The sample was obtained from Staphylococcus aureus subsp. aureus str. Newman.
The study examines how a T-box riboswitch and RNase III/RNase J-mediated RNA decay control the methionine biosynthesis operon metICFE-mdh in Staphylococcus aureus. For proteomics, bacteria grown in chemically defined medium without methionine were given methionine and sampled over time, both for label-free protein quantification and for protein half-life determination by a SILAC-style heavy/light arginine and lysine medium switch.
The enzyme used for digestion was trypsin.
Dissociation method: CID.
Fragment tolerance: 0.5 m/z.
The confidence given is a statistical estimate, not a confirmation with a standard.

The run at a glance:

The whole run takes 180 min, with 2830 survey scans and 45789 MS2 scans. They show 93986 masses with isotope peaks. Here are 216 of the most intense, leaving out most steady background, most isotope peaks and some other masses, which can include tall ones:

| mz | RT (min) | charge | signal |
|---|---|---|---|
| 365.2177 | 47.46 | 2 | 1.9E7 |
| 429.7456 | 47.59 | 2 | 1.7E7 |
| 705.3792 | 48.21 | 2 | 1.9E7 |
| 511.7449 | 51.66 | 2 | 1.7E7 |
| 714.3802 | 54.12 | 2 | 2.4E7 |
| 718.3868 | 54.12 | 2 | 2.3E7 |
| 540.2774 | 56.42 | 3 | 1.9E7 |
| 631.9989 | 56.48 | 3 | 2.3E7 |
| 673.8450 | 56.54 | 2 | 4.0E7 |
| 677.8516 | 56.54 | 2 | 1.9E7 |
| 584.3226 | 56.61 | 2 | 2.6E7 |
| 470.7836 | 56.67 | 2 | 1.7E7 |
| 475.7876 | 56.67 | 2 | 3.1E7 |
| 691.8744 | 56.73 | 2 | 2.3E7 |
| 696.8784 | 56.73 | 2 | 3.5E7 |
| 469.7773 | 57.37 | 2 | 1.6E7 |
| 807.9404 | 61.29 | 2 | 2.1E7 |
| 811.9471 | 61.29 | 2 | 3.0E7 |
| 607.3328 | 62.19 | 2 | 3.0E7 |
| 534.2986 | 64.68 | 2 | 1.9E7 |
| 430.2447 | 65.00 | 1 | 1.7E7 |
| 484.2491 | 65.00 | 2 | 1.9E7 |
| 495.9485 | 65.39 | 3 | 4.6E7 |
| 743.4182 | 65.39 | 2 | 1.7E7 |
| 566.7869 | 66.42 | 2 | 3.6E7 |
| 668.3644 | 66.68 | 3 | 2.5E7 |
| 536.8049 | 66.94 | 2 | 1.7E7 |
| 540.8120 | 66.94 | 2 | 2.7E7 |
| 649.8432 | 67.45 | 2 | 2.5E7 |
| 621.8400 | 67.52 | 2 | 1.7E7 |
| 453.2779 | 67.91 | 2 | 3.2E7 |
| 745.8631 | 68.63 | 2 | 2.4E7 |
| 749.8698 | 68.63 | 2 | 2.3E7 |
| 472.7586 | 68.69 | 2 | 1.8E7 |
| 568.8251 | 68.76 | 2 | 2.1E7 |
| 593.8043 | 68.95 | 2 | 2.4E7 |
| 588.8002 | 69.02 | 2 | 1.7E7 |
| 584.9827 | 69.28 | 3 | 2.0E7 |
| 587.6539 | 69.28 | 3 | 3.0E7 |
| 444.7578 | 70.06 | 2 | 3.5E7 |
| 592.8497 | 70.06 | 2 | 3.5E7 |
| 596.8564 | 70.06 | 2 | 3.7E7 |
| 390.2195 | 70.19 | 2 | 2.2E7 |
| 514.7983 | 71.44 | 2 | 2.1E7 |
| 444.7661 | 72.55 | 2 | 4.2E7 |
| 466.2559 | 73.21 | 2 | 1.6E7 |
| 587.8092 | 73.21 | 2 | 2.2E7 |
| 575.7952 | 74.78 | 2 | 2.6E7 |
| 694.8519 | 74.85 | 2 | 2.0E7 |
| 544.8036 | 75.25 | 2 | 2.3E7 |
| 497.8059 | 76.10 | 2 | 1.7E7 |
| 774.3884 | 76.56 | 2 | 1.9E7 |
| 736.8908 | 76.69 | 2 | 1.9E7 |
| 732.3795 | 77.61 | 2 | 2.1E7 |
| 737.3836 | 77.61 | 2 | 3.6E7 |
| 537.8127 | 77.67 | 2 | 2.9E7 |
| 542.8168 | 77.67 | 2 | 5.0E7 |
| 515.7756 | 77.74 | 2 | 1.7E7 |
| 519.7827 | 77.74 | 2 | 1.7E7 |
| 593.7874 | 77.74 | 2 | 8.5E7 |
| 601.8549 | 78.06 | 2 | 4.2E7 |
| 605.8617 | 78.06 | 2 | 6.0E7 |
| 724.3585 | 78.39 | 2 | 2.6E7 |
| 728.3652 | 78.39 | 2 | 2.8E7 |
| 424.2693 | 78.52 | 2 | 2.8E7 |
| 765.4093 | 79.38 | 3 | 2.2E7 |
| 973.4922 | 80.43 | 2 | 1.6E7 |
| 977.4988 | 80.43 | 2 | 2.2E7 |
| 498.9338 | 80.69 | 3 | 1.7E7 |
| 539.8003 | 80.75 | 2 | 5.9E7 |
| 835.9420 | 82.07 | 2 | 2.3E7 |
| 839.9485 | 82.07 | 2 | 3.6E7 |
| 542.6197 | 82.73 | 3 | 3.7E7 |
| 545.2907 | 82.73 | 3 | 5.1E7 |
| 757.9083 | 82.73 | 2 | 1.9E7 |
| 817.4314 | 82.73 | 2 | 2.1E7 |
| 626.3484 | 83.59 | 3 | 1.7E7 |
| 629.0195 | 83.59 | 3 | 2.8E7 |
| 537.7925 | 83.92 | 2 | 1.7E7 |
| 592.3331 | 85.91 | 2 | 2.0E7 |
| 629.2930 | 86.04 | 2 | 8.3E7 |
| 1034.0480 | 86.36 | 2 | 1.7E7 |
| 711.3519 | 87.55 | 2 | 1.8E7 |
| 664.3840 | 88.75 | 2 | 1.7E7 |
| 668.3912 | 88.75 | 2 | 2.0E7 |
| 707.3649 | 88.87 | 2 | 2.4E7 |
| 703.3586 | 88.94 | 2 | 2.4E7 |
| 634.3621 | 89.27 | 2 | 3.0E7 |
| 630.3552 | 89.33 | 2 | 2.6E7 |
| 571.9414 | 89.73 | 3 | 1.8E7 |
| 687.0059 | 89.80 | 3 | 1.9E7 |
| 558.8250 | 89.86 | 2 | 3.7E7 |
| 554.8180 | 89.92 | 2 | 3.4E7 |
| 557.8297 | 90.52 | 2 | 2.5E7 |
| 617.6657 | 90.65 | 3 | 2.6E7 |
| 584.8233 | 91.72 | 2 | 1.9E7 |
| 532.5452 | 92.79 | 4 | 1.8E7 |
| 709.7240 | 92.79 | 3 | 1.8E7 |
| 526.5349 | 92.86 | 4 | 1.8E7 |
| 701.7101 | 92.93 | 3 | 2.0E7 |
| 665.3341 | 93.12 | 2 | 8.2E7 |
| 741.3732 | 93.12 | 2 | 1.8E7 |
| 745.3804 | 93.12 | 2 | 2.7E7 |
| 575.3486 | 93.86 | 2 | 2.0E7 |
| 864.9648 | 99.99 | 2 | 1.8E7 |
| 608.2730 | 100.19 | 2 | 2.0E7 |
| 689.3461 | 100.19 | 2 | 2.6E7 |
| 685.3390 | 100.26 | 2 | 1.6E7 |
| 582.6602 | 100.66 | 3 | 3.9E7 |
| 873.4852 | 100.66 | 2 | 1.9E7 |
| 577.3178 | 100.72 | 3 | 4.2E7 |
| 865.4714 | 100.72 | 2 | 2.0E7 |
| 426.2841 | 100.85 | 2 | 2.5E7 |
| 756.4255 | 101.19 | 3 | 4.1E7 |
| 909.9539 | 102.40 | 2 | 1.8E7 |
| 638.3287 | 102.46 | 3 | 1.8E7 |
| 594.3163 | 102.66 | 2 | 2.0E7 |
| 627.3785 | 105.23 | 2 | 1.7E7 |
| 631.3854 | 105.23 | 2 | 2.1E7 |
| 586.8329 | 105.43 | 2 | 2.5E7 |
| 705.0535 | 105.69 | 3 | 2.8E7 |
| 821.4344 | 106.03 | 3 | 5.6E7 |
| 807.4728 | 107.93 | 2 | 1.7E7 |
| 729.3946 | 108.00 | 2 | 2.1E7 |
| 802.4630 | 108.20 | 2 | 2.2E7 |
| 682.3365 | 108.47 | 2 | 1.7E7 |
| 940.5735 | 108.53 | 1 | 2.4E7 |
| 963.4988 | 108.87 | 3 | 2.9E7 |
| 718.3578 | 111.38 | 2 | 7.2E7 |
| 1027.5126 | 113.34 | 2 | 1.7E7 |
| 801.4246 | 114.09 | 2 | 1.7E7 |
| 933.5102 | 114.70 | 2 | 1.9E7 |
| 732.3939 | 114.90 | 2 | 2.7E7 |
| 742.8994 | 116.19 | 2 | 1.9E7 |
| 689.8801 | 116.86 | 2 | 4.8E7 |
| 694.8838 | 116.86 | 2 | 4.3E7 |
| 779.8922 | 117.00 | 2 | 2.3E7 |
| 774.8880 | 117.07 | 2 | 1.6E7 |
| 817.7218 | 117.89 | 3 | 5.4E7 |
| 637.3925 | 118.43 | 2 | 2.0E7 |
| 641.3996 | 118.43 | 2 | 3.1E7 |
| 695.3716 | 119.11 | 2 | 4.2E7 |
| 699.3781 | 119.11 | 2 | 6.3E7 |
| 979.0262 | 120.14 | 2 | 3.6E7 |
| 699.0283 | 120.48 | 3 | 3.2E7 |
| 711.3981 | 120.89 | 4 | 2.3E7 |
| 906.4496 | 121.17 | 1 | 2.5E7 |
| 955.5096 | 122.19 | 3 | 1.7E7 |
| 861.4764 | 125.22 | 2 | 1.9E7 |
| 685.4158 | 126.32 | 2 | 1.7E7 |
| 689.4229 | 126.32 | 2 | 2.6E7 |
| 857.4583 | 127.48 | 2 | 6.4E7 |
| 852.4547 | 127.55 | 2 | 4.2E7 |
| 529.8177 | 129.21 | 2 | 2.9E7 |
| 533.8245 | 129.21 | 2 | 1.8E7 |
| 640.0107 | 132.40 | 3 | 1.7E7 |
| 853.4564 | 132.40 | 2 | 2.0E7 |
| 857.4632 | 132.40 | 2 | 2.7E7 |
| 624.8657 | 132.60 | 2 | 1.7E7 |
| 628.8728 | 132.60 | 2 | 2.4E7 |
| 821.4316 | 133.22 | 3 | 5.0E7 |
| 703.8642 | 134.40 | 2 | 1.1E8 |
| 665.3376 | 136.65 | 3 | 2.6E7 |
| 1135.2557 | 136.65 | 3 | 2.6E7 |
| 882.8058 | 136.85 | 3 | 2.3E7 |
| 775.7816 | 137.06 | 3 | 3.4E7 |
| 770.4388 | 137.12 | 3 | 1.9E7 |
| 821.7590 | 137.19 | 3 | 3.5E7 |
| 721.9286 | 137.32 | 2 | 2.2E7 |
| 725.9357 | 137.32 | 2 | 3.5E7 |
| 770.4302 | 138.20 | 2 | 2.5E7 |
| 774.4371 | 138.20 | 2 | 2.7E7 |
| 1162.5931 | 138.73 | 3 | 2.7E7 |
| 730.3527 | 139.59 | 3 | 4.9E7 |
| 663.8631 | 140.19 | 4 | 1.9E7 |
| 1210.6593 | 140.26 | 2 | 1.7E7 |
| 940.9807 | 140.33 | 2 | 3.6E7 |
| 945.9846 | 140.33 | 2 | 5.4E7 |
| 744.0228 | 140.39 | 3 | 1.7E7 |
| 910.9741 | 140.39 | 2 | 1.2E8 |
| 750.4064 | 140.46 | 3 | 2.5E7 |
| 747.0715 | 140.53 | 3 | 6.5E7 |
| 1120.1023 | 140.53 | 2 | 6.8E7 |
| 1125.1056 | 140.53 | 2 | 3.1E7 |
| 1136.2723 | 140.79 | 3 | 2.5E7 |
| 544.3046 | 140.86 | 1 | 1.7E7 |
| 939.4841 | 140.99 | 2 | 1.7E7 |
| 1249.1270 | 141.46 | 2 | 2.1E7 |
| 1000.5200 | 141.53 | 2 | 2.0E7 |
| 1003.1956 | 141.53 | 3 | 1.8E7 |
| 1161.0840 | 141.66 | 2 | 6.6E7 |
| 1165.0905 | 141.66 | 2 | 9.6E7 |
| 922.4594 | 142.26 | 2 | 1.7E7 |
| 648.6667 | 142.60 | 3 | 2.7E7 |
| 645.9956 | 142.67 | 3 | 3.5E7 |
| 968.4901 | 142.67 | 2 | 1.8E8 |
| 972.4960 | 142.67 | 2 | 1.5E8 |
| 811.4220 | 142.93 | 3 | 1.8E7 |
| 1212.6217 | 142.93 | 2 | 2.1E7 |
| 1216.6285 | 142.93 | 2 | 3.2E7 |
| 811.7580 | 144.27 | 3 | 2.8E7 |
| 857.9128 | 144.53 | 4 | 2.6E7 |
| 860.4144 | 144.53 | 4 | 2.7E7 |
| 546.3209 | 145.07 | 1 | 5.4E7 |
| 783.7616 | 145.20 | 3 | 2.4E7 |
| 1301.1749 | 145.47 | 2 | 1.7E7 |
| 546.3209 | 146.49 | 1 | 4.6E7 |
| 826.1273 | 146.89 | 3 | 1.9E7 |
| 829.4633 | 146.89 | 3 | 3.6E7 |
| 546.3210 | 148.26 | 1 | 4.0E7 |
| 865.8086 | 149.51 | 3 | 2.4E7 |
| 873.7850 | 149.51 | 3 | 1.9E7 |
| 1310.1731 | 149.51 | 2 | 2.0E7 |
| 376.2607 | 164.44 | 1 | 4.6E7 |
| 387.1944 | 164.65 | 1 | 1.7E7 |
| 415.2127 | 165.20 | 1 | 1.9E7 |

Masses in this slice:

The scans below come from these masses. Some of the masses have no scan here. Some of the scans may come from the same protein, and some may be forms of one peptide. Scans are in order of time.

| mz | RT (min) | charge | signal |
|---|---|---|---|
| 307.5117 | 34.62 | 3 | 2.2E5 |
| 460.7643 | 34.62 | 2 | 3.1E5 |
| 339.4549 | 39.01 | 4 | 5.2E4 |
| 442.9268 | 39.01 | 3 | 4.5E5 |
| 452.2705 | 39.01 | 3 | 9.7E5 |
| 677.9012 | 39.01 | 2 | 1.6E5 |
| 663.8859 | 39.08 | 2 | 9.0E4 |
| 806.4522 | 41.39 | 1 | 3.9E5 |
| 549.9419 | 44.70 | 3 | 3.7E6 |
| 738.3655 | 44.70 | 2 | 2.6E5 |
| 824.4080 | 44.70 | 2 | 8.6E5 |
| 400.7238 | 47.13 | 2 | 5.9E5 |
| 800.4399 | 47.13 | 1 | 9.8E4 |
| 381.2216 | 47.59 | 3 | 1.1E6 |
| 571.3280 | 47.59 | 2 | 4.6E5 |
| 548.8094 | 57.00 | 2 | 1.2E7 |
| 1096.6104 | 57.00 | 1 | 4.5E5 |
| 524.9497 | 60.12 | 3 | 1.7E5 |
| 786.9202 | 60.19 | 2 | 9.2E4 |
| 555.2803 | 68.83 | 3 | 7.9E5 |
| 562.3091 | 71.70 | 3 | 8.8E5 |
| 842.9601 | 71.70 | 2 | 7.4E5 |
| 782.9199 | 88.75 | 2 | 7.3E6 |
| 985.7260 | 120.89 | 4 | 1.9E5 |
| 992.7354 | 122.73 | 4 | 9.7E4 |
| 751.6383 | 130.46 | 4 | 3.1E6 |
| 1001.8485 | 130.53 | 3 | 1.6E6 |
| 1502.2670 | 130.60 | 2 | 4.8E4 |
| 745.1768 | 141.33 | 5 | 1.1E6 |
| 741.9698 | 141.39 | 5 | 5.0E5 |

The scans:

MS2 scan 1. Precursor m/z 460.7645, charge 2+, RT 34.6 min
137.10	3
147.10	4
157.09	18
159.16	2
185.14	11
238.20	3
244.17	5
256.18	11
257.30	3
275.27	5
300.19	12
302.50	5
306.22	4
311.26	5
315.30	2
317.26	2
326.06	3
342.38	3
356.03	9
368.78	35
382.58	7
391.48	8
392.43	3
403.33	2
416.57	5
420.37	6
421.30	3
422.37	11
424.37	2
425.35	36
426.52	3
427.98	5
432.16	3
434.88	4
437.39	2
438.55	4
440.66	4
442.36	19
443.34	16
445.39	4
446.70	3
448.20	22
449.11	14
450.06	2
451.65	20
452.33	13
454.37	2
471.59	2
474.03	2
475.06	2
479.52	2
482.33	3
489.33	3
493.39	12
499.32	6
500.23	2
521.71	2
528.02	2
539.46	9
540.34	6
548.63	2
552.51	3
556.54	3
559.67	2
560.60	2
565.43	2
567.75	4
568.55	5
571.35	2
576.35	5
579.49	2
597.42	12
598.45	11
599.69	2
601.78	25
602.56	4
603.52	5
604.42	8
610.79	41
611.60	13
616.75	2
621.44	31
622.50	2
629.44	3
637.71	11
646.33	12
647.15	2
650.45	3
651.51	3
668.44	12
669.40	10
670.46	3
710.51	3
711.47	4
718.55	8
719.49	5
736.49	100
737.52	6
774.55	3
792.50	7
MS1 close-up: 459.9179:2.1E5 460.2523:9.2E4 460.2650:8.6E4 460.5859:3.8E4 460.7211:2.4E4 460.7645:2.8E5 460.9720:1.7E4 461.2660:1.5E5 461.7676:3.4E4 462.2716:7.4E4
Ranking: {"ALDQAFKK": "almost certain, 99%"}
Peak annotations: 147.10: y1, 157.09: a2, 185.14: b2, 275.27: y2, 300.19: b3, 368.78: y6++, 422.37: y3, 425.35: y7++, 451.65: precursor-H2O++, 482.33: b5-NH3, 493.39: y4, 499.32: b5, 500.23: b5 iso1, 604.42: y5-NH3, 621.44: y5, 622.50: y5 iso1, 646.33: b6, 647.15: b6 iso1, 736.49: y6, 737.52: y6 iso1, 774.55: b7

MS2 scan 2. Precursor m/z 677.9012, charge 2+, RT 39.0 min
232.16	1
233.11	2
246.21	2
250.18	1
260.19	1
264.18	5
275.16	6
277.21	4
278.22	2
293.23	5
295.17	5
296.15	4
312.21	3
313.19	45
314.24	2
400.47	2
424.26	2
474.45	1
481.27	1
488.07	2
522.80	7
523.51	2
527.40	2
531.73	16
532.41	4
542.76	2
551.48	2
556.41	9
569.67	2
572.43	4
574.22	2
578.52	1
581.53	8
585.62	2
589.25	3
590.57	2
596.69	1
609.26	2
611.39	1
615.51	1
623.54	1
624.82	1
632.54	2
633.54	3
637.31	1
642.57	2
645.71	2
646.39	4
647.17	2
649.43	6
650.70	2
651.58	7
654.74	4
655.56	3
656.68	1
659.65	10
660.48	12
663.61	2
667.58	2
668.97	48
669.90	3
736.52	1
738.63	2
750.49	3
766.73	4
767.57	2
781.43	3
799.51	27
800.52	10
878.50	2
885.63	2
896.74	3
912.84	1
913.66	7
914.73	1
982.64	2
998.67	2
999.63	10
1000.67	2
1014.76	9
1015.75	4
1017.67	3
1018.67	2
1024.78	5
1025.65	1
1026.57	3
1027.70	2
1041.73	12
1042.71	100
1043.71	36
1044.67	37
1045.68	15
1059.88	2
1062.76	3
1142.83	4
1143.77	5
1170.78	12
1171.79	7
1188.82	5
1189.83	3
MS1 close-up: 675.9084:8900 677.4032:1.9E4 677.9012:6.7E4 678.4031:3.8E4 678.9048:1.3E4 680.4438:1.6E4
Ranking: {"GK[Label:13C(6)15N(2)]VPR[Label:13C(6)15N(4)]PIFEQR[Label:13C(6)15N(4)]": "almost certain, 99%"}
Peak annotations: 293.23: b3, 295.17: y2-H2O, 313.19: y2, 531.73: y8++, 556.41: b5, 581.53: y9++, 589.25: y4, 649.43: y10++, 668.97: precursor-H2O++, 781.43: y6-H2O, 799.51: y6, 800.52: y6 iso1, 913.66: b8, 914.73: b8 iso1, 1014.76: a9, 1042.71: b9, 1043.71: b9 iso1, 1044.67: y8-H2O, 1062.76: y8, 1143.77: y9-H2O, 1170.78: b10, 1171.79: b10 iso1

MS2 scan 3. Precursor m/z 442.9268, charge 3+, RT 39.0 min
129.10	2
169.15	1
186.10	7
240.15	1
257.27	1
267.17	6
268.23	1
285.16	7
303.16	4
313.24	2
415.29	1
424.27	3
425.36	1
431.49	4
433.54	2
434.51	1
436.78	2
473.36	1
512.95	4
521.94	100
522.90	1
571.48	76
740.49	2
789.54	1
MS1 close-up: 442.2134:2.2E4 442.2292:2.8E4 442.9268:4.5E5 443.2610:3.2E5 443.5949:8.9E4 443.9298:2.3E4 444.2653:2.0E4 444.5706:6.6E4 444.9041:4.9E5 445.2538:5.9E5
Ranking: {"GKVPRPIFEQR": "almost certain, 99%"}
Peak annotations: 186.10: b2, 267.17: b3-H2O, 303.16: y2, 424.27: y10+++, 521.94: y8++, 571.48: y9++

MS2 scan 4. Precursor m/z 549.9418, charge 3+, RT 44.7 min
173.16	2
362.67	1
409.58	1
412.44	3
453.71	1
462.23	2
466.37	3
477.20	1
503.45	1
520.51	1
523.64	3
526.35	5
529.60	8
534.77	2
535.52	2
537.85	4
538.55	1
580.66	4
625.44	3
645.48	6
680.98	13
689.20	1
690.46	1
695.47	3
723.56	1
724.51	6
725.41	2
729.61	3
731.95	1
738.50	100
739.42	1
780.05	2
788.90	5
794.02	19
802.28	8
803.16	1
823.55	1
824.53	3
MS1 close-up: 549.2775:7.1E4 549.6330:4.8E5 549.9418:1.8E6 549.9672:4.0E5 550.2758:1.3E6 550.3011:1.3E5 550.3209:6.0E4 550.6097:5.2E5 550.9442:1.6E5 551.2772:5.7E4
Ranking: {"ATDAENVEKEEAITK": "almost certain, 99%"}
Peak annotations: 173.16: b2, 523.64: y9++, 526.35: y14+++, 645.48: y11++, 680.98: y12++, 738.50: y13++, 788.90: y14++

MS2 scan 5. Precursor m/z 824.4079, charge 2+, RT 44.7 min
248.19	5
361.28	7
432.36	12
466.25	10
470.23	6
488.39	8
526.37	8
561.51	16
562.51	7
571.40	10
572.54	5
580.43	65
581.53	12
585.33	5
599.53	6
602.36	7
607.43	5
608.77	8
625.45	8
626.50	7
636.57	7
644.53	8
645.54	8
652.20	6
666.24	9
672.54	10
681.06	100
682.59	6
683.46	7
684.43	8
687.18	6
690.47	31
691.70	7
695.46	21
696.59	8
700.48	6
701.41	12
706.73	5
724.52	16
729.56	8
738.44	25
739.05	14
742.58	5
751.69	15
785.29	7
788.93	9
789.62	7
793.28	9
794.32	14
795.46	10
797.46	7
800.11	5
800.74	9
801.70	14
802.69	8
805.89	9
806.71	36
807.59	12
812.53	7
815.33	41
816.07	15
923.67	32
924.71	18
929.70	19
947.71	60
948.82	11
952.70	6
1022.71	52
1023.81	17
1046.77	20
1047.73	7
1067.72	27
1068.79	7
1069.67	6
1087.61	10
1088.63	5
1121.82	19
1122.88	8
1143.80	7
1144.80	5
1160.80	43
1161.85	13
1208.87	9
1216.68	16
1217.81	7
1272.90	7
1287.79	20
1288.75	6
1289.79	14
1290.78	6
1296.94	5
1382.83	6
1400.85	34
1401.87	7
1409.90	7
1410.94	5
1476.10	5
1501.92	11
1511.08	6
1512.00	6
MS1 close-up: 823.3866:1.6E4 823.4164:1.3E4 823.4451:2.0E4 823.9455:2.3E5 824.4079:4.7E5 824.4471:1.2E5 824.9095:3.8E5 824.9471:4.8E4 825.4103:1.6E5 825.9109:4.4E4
Ranking: {"ATDAENVEKEEAITK": "almost certain, 99%"}
Peak annotations: 248.19: y2, 361.28: y3, 432.36: y4, 488.39: b5, 561.51: y5, 562.51: y5 iso1, 585.33: b6-NH3, 602.36: b6, 672.54: y6-H2O, 681.06: y12++, 683.46: b7-H2O, 684.43: b7-NH3, 690.47: y6, 701.41: b7, 738.44: y13++, 751.69: b14++, 801.70: y7-NH3, 802.69: y7-NH3 iso1, 812.53: b8-H2O, 815.33: precursor-H2O++, 929.70: y8-H2O, 947.71: y8, 948.82: y8 iso1, 1046.77: y9, 1047.73: y9 iso1, 1087.61: b10, 1088.63: b10 iso1, 1143.80: y10-NH3, 1144.80: y10-NH3 iso1, 1160.80: y10, 1161.85: y10 iso1, 1216.68: b11, 1217.81: b11 iso1, 1272.90: y11-NH3, 1287.79: b12, 1288.75: b12 iso1, 1289.79: y11, 1290.78: y11 iso1, 1382.83: b13-H2O, 1400.85: b13, 1401.87: b13 iso1, 1501.92: b14

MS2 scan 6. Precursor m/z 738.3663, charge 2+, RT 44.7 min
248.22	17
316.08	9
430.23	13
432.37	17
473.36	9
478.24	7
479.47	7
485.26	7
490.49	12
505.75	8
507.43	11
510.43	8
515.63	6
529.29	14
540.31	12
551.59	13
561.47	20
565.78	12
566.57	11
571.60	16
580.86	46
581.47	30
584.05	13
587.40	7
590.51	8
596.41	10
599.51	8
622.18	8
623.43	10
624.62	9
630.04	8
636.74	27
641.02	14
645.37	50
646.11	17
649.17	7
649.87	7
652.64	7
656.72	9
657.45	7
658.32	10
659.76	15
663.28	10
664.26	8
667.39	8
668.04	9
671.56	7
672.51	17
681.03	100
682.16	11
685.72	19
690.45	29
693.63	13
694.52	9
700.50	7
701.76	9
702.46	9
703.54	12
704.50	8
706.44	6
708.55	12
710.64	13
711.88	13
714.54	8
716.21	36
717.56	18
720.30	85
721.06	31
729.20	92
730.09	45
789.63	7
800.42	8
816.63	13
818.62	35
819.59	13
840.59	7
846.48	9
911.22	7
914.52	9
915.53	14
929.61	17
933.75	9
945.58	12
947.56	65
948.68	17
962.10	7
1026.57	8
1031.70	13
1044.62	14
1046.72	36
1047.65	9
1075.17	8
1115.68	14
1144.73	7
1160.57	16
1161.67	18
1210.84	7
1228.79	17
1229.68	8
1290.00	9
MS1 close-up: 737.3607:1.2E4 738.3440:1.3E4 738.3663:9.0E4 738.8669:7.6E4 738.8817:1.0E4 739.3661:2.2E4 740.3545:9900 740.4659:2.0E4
Against scan 5, the neutral mass is about 172.08 Da lighter. The two peak together, so the shorter may have broken off the longer in the ion source. Shared peaks include scan 5's y2, y4, y5, y6, y8, y9, y10 and y12++. Moved by the same mass: scan 5's b5 to 316.08 (b3 here), b6 to 430.23 (b4 here), b7 to 529.29 (b5 here), b10 to 915.53 (b8 here), b11 to 1044.62 (b9 here).
Ranking: {"DAENVEKEEAITK": "almost certain, 99%"}
Peak annotations: 248.22: y2, 316.08: b3, 430.23: b4, 432.37: y4, 529.29: b5, 561.47: y5, 580.86: y10++, 645.37: y11++, 658.32: b6, 681.03: y12++, 690.45: y6, 729.20: precursor-H2O++, 818.62: y7, 819.59: y7 iso1, 915.53: b8, 929.61: y8-H2O, 947.56: y8, 948.68: y8 iso1, 1026.57: b9-H2O, 1044.62: b9, 1046.72: y9, 1047.65: y9 iso1, 1115.68: b10, 1160.57: y10, 1228.79: b11, 1229.68: b11 iso1

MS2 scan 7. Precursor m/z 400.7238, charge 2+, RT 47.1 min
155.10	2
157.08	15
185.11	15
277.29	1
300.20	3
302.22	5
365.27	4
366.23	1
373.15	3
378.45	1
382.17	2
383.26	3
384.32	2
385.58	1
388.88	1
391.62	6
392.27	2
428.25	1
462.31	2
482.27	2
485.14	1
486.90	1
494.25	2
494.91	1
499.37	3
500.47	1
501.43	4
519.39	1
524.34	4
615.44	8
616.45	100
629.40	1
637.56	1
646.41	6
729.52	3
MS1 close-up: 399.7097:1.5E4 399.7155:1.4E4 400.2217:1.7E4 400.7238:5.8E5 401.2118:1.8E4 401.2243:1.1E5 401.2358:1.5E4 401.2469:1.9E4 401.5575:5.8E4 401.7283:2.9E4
Compared with scan 1, this peptide measures about 120.08 Da lighter. Shared peaks include that scan's b2, b3, b5 and b6. Moved by the same mass: that scan's y2 to 155.10 (y1 here), y3 to 302.22 (y2 here), y4 to 373.15 (y3 here), y5 to 501.43 (y4 here), y6 to 616.45 (y5 here).
Ranking: {"ALDQAFK[Label:13C(6)15N(2)]": "almost certain, 99%"}
Peak annotations: 155.10: y1, 157.08: a2, 185.11: b2, 300.20: b3, 302.22: y2, 365.27: y6++, 373.15: y3, 499.37: b5, 500.47: b5 iso1, 501.43: y4, 616.45: y5, 646.41: b6, 729.52: y6

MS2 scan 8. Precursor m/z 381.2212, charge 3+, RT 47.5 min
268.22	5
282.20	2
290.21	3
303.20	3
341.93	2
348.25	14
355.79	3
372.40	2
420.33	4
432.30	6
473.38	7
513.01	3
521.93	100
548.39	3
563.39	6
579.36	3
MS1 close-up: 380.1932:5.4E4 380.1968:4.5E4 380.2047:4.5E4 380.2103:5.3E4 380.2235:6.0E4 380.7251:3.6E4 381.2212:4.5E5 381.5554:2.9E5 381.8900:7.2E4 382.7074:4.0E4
Ranking: {"VPRPIFEQR": "almost certain, 99%"}
Peak annotations: 290.21: y4++, 303.20: y2, 348.25: y8+++, 355.79: b6++, 420.33: b7++, 473.38: y7++, 521.93: y8++, 563.39: b5, 579.36: y4

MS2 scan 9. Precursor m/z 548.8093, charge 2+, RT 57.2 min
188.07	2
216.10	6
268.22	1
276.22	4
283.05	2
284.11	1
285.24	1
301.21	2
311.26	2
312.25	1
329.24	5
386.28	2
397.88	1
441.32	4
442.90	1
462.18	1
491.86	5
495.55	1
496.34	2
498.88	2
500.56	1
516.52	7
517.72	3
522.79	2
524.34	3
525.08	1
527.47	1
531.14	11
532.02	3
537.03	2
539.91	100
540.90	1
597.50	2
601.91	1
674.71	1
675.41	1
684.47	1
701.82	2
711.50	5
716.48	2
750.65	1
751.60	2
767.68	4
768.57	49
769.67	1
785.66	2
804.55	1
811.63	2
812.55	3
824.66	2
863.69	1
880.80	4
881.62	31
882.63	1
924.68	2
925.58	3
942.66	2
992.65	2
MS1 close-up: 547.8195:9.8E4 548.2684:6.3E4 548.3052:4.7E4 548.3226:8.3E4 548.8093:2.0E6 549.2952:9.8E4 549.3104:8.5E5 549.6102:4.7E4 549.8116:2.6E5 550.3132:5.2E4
Ranking: {"NTLGNTDIIK[Label:13C(6)15N(2)]": "almost certain, 99%"}
Peak annotations: 216.10: b2, 311.26: b3-H2O, 329.24: b3, 441.32: y8++, 491.86: y9++, 539.91: precursor-H2O++, 597.50: y5, 711.50: y6, 768.57: y7, 769.67: y7 iso1, 812.55: b8-NH3, 881.62: y8, 882.63: y8 iso1, 924.68: b9-H2O, 925.58: b9-NH3

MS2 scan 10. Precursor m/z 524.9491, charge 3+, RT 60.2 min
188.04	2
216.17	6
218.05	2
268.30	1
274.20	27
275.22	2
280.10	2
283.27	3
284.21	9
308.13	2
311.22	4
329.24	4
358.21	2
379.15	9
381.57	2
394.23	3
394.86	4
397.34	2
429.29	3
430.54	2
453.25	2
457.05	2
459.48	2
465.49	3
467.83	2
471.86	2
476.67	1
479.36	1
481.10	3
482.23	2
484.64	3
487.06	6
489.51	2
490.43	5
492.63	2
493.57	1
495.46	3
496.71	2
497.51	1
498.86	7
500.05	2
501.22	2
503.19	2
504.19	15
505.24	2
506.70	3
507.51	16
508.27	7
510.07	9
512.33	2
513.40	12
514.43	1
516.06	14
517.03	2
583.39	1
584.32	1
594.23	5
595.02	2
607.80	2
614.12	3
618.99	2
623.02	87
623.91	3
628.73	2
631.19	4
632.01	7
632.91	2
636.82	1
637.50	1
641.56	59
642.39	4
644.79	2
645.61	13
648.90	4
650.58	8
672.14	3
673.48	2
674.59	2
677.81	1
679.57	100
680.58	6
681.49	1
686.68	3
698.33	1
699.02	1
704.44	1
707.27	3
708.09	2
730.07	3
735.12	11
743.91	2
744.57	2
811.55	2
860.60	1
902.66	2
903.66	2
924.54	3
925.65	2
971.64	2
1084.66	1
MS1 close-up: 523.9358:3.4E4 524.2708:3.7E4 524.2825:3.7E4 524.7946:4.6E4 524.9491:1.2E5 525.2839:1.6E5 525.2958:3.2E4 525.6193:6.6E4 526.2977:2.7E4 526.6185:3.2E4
Relative to scan 9, this peptide measures about 476.22 Da heavier. The peaks in common include scan 9's b2 and b3. Shifted by that mass, divided by the ion's charge: that scan's y8++ to 679.57 (y12++ here), y9++ to 730.07 (y13++ here).
Ranking: {"NTLGNTDIIKNDVR": "almost certain, 99%"}
Peak annotations: 216.17: b2, 274.20: y2, 311.22: b3-H2O, 329.24: b3, 429.29: y7++, 503.19: y4, 623.02: y11++, 641.56: b12-H2O++, 650.58: b12++, 679.57: y12++, 730.07: y13++, 924.54: b9-H2O, 925.65: b9-H2O iso1

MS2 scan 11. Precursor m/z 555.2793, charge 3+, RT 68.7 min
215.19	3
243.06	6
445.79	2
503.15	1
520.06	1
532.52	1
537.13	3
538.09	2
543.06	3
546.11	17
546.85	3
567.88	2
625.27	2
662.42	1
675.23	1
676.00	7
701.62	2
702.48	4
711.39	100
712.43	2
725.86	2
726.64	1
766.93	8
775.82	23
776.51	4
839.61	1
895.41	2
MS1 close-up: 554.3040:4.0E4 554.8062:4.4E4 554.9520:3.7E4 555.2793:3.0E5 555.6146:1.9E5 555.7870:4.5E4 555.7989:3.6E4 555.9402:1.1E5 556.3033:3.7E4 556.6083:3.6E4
Ranking: {"IEATDEDIDK[Label:13C(6)15N(2)]ELEK[Label:13C(6)15N(2)]": "almost certain, 99%"}
Peak annotations: 215.19: a2, 243.06: b2, 676.00: y11++, 702.48: y12-H2O++, 711.39: y12++, 766.93: y13-H2O++, 775.82: y13++

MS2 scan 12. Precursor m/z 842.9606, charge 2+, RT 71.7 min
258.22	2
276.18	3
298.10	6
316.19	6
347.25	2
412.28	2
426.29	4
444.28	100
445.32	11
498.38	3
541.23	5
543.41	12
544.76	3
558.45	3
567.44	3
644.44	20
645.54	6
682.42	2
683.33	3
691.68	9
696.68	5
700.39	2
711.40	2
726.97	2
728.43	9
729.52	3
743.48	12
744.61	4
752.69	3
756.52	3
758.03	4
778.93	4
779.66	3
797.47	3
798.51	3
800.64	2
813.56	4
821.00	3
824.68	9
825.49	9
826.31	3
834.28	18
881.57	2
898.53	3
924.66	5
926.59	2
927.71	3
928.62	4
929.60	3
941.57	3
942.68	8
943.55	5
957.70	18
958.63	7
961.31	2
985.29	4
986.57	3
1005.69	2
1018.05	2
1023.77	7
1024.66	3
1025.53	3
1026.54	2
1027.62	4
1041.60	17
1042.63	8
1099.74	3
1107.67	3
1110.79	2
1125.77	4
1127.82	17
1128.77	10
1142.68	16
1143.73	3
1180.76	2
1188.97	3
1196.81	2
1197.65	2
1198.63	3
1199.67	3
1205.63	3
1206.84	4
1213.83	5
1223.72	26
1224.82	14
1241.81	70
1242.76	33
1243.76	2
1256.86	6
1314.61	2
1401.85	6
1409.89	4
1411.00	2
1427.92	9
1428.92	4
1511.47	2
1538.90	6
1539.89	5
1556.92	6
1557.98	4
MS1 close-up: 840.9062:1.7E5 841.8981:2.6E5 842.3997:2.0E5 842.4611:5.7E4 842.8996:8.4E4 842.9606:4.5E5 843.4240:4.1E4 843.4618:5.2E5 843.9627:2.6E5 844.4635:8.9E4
Ranking: {"KEGNEGLLTVTVPAEK": "almost certain, 99%"}
Peak annotations: 276.18: y2, 347.25: y3, 412.28: b4-NH3, 426.29: y4-H2O, 444.28: y4, 445.32: y4 iso1, 541.23: b5-NH3, 543.41: y5, 558.45: b5, 644.44: y6, 645.54: y6 iso1, 700.39: a7, 711.40: b7-NH3, 728.43: b7, 729.52: b7 iso1, 743.48: y7, 744.61: y7 iso1, 813.56: a8, 834.28: precursor-H2O++, 924.66: b9-H2O, 942.68: b9, 943.55: b9 iso1, 957.70: y9, 958.63: y9 iso1, 1041.60: b10, 1042.63: b10 iso1, 1110.79: y11-NH3, 1127.82: y11, 1128.77: y11 iso1, 1142.68: b11, 1143.73: b11 iso1, 1223.72: b12-H2O, 1224.82: b12-H2O iso1, 1241.81: b12, 1242.76: b12 iso1, 1256.86: y12, 1427.92: y14, 1428.92: y14 iso1, 1556.92: y15, 1557.98: y15 iso1

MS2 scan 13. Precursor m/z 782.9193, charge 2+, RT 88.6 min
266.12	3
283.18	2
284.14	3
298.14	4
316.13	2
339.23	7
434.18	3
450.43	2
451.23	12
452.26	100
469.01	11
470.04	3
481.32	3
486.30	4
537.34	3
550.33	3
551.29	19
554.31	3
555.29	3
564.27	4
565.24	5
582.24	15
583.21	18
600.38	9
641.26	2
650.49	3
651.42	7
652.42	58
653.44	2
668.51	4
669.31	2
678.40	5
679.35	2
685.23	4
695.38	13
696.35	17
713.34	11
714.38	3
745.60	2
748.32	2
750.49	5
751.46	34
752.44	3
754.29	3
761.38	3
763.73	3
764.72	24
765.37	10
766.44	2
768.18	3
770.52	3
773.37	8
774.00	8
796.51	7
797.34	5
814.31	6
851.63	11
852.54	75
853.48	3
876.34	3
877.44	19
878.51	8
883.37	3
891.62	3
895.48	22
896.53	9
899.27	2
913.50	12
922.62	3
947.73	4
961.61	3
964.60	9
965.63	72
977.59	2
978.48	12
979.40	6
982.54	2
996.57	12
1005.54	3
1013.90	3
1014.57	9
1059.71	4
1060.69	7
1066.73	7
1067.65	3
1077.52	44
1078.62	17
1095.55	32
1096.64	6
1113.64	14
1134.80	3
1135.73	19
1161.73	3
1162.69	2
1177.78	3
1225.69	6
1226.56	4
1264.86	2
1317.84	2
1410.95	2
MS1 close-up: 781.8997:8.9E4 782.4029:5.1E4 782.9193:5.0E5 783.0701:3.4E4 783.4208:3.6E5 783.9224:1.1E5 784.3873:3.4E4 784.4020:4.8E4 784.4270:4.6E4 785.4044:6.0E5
Ranking: {"EGNEGLLTVTVPAEK[Label:13C(6)15N(2)]": "almost certain, 99%"}
Peak annotations: 283.18: b3-H2O, 452.26: y4, 551.29: y5, 582.24: b6-H2O, 583.21: b6-NH3, 600.38: b6, 652.42: y6, 653.44: y6 iso1, 695.38: b7-H2O, 696.35: b7-NH3, 713.34: b7, 714.38: b7 iso1, 751.46: y7, 752.44: y7 iso1, 774.00: precursor-H2O++, 796.51: b8-H2O, 852.54: y8, 853.48: y8 iso1, 895.48: b9-H2O, 896.53: b9-H2O iso1, 913.50: b9, 965.63: y9, 996.57: b10-H2O, 1014.57: b10, 1060.69: y10-H2O, 1095.55: b11-H2O, 1113.64: b11, 1135.73: y11, 1264.86: y12

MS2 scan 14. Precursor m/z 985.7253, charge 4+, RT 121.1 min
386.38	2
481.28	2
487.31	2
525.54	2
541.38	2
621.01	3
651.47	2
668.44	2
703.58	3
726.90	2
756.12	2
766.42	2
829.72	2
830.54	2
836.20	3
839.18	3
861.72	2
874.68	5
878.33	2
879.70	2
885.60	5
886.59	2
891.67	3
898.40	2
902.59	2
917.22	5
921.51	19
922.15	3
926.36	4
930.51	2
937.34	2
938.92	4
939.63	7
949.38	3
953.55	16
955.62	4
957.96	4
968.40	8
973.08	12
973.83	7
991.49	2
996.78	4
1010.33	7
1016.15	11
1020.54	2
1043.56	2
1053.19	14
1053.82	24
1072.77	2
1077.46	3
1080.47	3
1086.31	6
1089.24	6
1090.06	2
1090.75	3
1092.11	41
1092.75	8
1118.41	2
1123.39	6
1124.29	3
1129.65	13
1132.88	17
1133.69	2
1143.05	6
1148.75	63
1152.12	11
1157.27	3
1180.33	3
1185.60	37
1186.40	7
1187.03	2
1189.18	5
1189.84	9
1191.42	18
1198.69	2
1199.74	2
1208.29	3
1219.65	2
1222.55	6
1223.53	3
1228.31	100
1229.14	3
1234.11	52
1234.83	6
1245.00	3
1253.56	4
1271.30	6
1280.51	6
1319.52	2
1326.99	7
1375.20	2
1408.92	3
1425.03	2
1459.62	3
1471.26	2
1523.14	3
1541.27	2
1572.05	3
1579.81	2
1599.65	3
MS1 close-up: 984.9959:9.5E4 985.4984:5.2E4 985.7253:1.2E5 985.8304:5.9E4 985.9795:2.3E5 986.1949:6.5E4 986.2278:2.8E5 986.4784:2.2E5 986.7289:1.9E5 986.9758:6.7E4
Ranking: {"IQQQGLDLQTYFQISGQDETQLREQMKDDAEQR": "highly likely, 90%"}
Peak annotations: 973.08: y24+++, 1053.19: y26+++, 1089.24: y18++, 1129.65: y28+++, 1132.88: y19++, 1189.18: y20++

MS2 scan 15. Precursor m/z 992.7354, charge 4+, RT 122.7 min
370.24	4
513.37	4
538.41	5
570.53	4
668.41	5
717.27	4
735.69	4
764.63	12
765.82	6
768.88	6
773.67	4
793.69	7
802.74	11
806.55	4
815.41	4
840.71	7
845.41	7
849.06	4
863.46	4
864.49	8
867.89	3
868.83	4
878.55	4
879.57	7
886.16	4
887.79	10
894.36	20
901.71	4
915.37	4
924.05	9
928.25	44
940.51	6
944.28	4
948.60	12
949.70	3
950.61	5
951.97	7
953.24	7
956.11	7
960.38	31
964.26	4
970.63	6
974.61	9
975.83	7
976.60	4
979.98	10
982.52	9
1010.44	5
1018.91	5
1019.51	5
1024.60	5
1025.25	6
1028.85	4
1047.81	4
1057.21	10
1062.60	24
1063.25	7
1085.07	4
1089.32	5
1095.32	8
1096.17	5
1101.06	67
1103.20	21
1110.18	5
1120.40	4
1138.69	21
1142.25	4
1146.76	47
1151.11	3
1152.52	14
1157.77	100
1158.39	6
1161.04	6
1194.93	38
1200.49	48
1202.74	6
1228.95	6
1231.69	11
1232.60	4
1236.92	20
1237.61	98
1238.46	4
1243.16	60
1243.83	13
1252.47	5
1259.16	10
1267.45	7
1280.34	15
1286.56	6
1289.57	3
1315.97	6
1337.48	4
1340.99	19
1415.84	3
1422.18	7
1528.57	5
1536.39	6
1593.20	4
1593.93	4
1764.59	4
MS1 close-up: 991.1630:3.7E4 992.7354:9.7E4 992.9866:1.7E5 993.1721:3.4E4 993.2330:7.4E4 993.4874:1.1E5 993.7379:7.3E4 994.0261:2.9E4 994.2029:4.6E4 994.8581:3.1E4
Relative to scan 14, this peptide measures about 28.04 Da heavier. Shifted by that mass, divided by the ion's charge: that scan's y18++ to 1103.20, y19++ to 1146.76, y24+++ to 982.52, y26+++ to 1062.60.
Ranking: {"IQQQGLDLQTYFQISGQDETQLR[Label:13C(6)15N(4)]EQMK[Label:13C(6)15N(2)]DDAEQR[Label:13C(6)15N(4)]": "almost certain, 99%"}
Peak annotations: 370.24: b3, 513.37: y4, 668.41: b6, 802.74: y20+++, 878.55: b8-H2O, 894.36: y22+++, 948.60: y23+++, 982.52: y24+++, 1024.60: b9, 1062.60: y26+++, 1101.06: y27+++, 1103.20: y18++, 1146.76: y19++, 1152.52: b29+++, 1157.77: y29+++, 1200.49: y30+++, 1243.16: y31+++, 1259.16: b22-H2O++, 1340.99: y22++, 1422.18: y23++

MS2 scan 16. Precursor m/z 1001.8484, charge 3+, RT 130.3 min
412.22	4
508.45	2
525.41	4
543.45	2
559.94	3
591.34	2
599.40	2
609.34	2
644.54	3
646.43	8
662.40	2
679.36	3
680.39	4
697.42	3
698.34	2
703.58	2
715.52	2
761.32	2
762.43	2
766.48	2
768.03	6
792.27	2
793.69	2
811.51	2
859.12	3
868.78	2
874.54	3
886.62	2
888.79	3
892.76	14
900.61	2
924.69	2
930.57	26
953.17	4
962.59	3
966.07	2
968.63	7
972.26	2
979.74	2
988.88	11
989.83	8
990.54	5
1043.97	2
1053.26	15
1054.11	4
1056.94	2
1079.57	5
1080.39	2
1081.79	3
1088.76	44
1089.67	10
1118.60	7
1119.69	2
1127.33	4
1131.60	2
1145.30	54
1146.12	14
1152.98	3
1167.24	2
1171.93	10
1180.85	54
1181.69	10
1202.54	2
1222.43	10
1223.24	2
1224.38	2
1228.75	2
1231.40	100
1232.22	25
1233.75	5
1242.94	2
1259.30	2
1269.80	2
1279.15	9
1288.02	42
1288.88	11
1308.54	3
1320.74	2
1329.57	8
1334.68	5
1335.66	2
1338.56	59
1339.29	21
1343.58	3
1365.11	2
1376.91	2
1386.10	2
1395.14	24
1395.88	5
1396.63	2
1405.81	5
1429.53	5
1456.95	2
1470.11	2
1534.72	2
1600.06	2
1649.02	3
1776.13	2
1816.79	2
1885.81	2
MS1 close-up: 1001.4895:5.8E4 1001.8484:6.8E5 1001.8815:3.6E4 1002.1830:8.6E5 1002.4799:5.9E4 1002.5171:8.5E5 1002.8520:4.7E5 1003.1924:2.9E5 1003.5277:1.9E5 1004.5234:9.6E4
Ranking: {"TNLTLTAIAEAEKIEATDEDIDKELEK": "almost certain, 99%"}
Peak annotations: 412.22: b4-H2O, 525.41: b5-H2O, 559.94: y9++, 644.54: b6, 646.43: y5, 697.42: b7-H2O, 715.52: b7, 768.03: y13++, 874.54: y7, 888.79: y15++, 892.76: y24+++, 930.57: y25+++, 988.88: y17++, 1053.26: y18++, 1088.76: y19++, 1118.60: y9, 1119.69: y9 iso1, 1145.30: y20++, 1171.93: y21-H2O++ or y21-NH3++, 1180.85: y21++, 1222.43: y22-H2O++, 1231.40: y22++, 1233.75: y10, 1279.15: y23-NH3++ or y23-H2O++, 1288.02: y23++, 1334.68: y11, 1335.66: y11 iso1, 1338.56: y24++, 1395.14: y25++, 1405.81: y12, 1429.53: b26++, 1534.72: y13, 1776.13: y15

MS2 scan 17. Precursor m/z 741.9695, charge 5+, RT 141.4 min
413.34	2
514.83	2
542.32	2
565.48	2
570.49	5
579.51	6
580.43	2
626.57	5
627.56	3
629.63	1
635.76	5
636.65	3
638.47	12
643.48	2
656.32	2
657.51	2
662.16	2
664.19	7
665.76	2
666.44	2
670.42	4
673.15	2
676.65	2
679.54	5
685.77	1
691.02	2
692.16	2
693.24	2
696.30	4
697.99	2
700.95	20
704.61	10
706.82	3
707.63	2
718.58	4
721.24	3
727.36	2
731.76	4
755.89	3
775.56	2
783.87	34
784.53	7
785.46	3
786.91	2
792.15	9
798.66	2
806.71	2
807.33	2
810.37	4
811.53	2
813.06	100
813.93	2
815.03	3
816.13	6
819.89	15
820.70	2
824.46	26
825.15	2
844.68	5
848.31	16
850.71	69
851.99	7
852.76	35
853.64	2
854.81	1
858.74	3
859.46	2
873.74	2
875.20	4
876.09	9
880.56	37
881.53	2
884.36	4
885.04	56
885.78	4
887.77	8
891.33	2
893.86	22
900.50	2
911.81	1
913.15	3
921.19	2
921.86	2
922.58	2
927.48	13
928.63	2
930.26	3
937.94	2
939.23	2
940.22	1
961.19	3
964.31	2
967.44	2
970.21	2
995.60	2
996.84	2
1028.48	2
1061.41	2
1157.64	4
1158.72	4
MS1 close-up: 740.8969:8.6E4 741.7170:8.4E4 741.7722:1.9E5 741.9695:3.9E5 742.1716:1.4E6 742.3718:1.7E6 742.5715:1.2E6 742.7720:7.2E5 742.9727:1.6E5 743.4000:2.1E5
Ranking: {"GLEIEKQETELSDDELQEAIDHSLGHLAEMVVK": "almost certain, 98%"}
Peak annotations: 670.42: b6, 783.87: y21+++, 813.06: y22+++, 850.71: y23+++, 893.86: y24+++, 927.48: b8, 928.63: b8 iso1, 995.60: y18++, 1157.64: b10

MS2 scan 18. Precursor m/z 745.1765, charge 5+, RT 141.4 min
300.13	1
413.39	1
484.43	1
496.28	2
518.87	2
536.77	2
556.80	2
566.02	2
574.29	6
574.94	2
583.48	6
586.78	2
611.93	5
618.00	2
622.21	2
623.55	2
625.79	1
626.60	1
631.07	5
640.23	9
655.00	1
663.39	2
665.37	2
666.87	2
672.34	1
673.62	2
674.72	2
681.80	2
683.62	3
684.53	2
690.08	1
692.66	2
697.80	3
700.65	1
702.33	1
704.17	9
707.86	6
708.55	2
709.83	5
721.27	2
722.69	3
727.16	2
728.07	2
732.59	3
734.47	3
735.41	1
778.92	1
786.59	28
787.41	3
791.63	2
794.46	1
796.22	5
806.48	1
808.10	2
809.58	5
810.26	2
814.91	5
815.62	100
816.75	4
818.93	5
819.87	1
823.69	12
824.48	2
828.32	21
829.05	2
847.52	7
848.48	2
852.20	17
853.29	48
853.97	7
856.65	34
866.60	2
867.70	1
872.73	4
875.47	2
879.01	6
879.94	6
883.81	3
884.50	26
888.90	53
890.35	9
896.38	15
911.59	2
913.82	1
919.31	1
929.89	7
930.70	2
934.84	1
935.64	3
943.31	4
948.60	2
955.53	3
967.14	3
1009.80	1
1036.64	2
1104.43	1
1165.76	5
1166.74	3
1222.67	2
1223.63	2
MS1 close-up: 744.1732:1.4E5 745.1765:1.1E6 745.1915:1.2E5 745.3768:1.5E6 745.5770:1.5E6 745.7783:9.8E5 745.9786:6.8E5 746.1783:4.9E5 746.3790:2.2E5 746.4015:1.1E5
Ranking: {"GLEIEK[Label:13C(6)15N(2)]QETELSDDELQEAIDHSLGHLAEMVVK[Label:13C(6)15N(2)]": "almost certain, 99%"}
Peak annotations: 583.48: b10++, 640.23: b11++, 704.17: y19-NH3+++ or y19-H2O+++, 786.59: y21+++, 815.62: y22+++, 853.29: y23+++, 879.01: y16++, 890.35: y24-H2O+++, 896.38: y24+++, 935.64: b8, 1165.76: b10, 1166.74: b10 iso1

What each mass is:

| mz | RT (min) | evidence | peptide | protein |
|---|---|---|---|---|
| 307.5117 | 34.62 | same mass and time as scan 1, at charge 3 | ALDQAFKK | tig |
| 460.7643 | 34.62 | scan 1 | ALDQAFKK | tig |
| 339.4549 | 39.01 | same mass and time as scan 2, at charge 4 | GK[Label:13C(6)15N(2)]VPR[Label:13C(6)15N(4)]PIFEQR[Label:13C(6)15N(4)] | tig |
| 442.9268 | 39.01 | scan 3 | GKVPRPIFEQR | tig |
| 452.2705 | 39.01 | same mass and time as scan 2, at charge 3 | GK[Label:13C(6)15N(2)]VPR[Label:13C(6)15N(4)]PIFEQR[Label:13C(6)15N(4)] | tig |
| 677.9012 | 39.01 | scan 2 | GK[Label:13C(6)15N(2)]VPR[Label:13C(6)15N(4)]PIFEQR[Label:13C(6)15N(4)] | tig |
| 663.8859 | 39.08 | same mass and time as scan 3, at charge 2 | GKVPRPIFEQR | tig |
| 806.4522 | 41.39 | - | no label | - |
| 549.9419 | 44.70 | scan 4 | ATDAENVEKEEAITK | tig |
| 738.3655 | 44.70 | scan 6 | DAENVEKEEAITK | tig |
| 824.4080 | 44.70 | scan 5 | ATDAENVEKEEAITK | tig |
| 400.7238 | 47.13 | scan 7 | ALDQAFK[Label:13C(6)15N(2)] | tig |
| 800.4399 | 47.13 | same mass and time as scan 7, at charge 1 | ALDQAFK[Label:13C(6)15N(2)] | tig |
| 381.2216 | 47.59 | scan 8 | VPRPIFEQR | tig |
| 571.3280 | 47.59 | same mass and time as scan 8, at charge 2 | VPRPIFEQR | tig |
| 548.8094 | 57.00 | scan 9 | NTLGNTDIIK[Label:13C(6)15N(2)] | tig |
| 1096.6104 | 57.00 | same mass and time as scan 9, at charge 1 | NTLGNTDIIK[Label:13C(6)15N(2)] | tig |
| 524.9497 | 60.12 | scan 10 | NTLGNTDIIKNDVR | tig |
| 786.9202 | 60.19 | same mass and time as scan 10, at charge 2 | NTLGNTDIIKNDVR | tig |
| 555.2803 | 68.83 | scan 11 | IEATDEDIDK[Label:13C(6)15N(2)]ELEK[Label:13C(6)15N(2)] | tig |
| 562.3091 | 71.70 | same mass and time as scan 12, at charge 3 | KEGNEGLLTVTVPAEK | tig |
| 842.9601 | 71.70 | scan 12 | KEGNEGLLTVTVPAEK | tig |
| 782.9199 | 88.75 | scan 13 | EGNEGLLTVTVPAEK[Label:13C(6)15N(2)] | tig |
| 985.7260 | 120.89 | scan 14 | IQQQGLDLQTYFQISGQDETQLREQMKDDAEQR | tig |
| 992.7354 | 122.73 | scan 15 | IQQQGLDLQTYFQISGQDETQLR[Label:13C(6)15N(4)]EQMK[Label:13C(6)15N(2)]DDAEQR[Label:13C(6)15N(4)] | tig |
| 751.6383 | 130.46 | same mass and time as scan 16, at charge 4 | TNLTLTAIAEAEKIEATDEDIDKELEK | tig |
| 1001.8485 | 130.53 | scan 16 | TNLTLTAIAEAEKIEATDEDIDKELEK | tig |
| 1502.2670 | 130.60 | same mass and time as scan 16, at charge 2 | TNLTLTAIAEAEKIEATDEDIDKELEK | tig |
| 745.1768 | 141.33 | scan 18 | GLEIEK[Label:13C(6)15N(2)]QETELSDDELQEAIDHSLGHLAEMVVK[Label:13C(6)15N(2)] | tig |
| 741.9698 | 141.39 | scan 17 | GLEIEKQETELSDDELQEAIDHSLGHLAEMVVK | tig |

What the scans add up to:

- Scans 1, 2, 3, 4, 5, 6, 7, 8, 9, 10, 11, 12, 13, 14, 15, 16, 17 and 18: 14 peptides of Trigger factor (tig, P66934). These scans cover residues 8-23, 27-34, 47-57, 123-155, 281-295, 324-356, 359-385 and 399-412 of its 433 residues.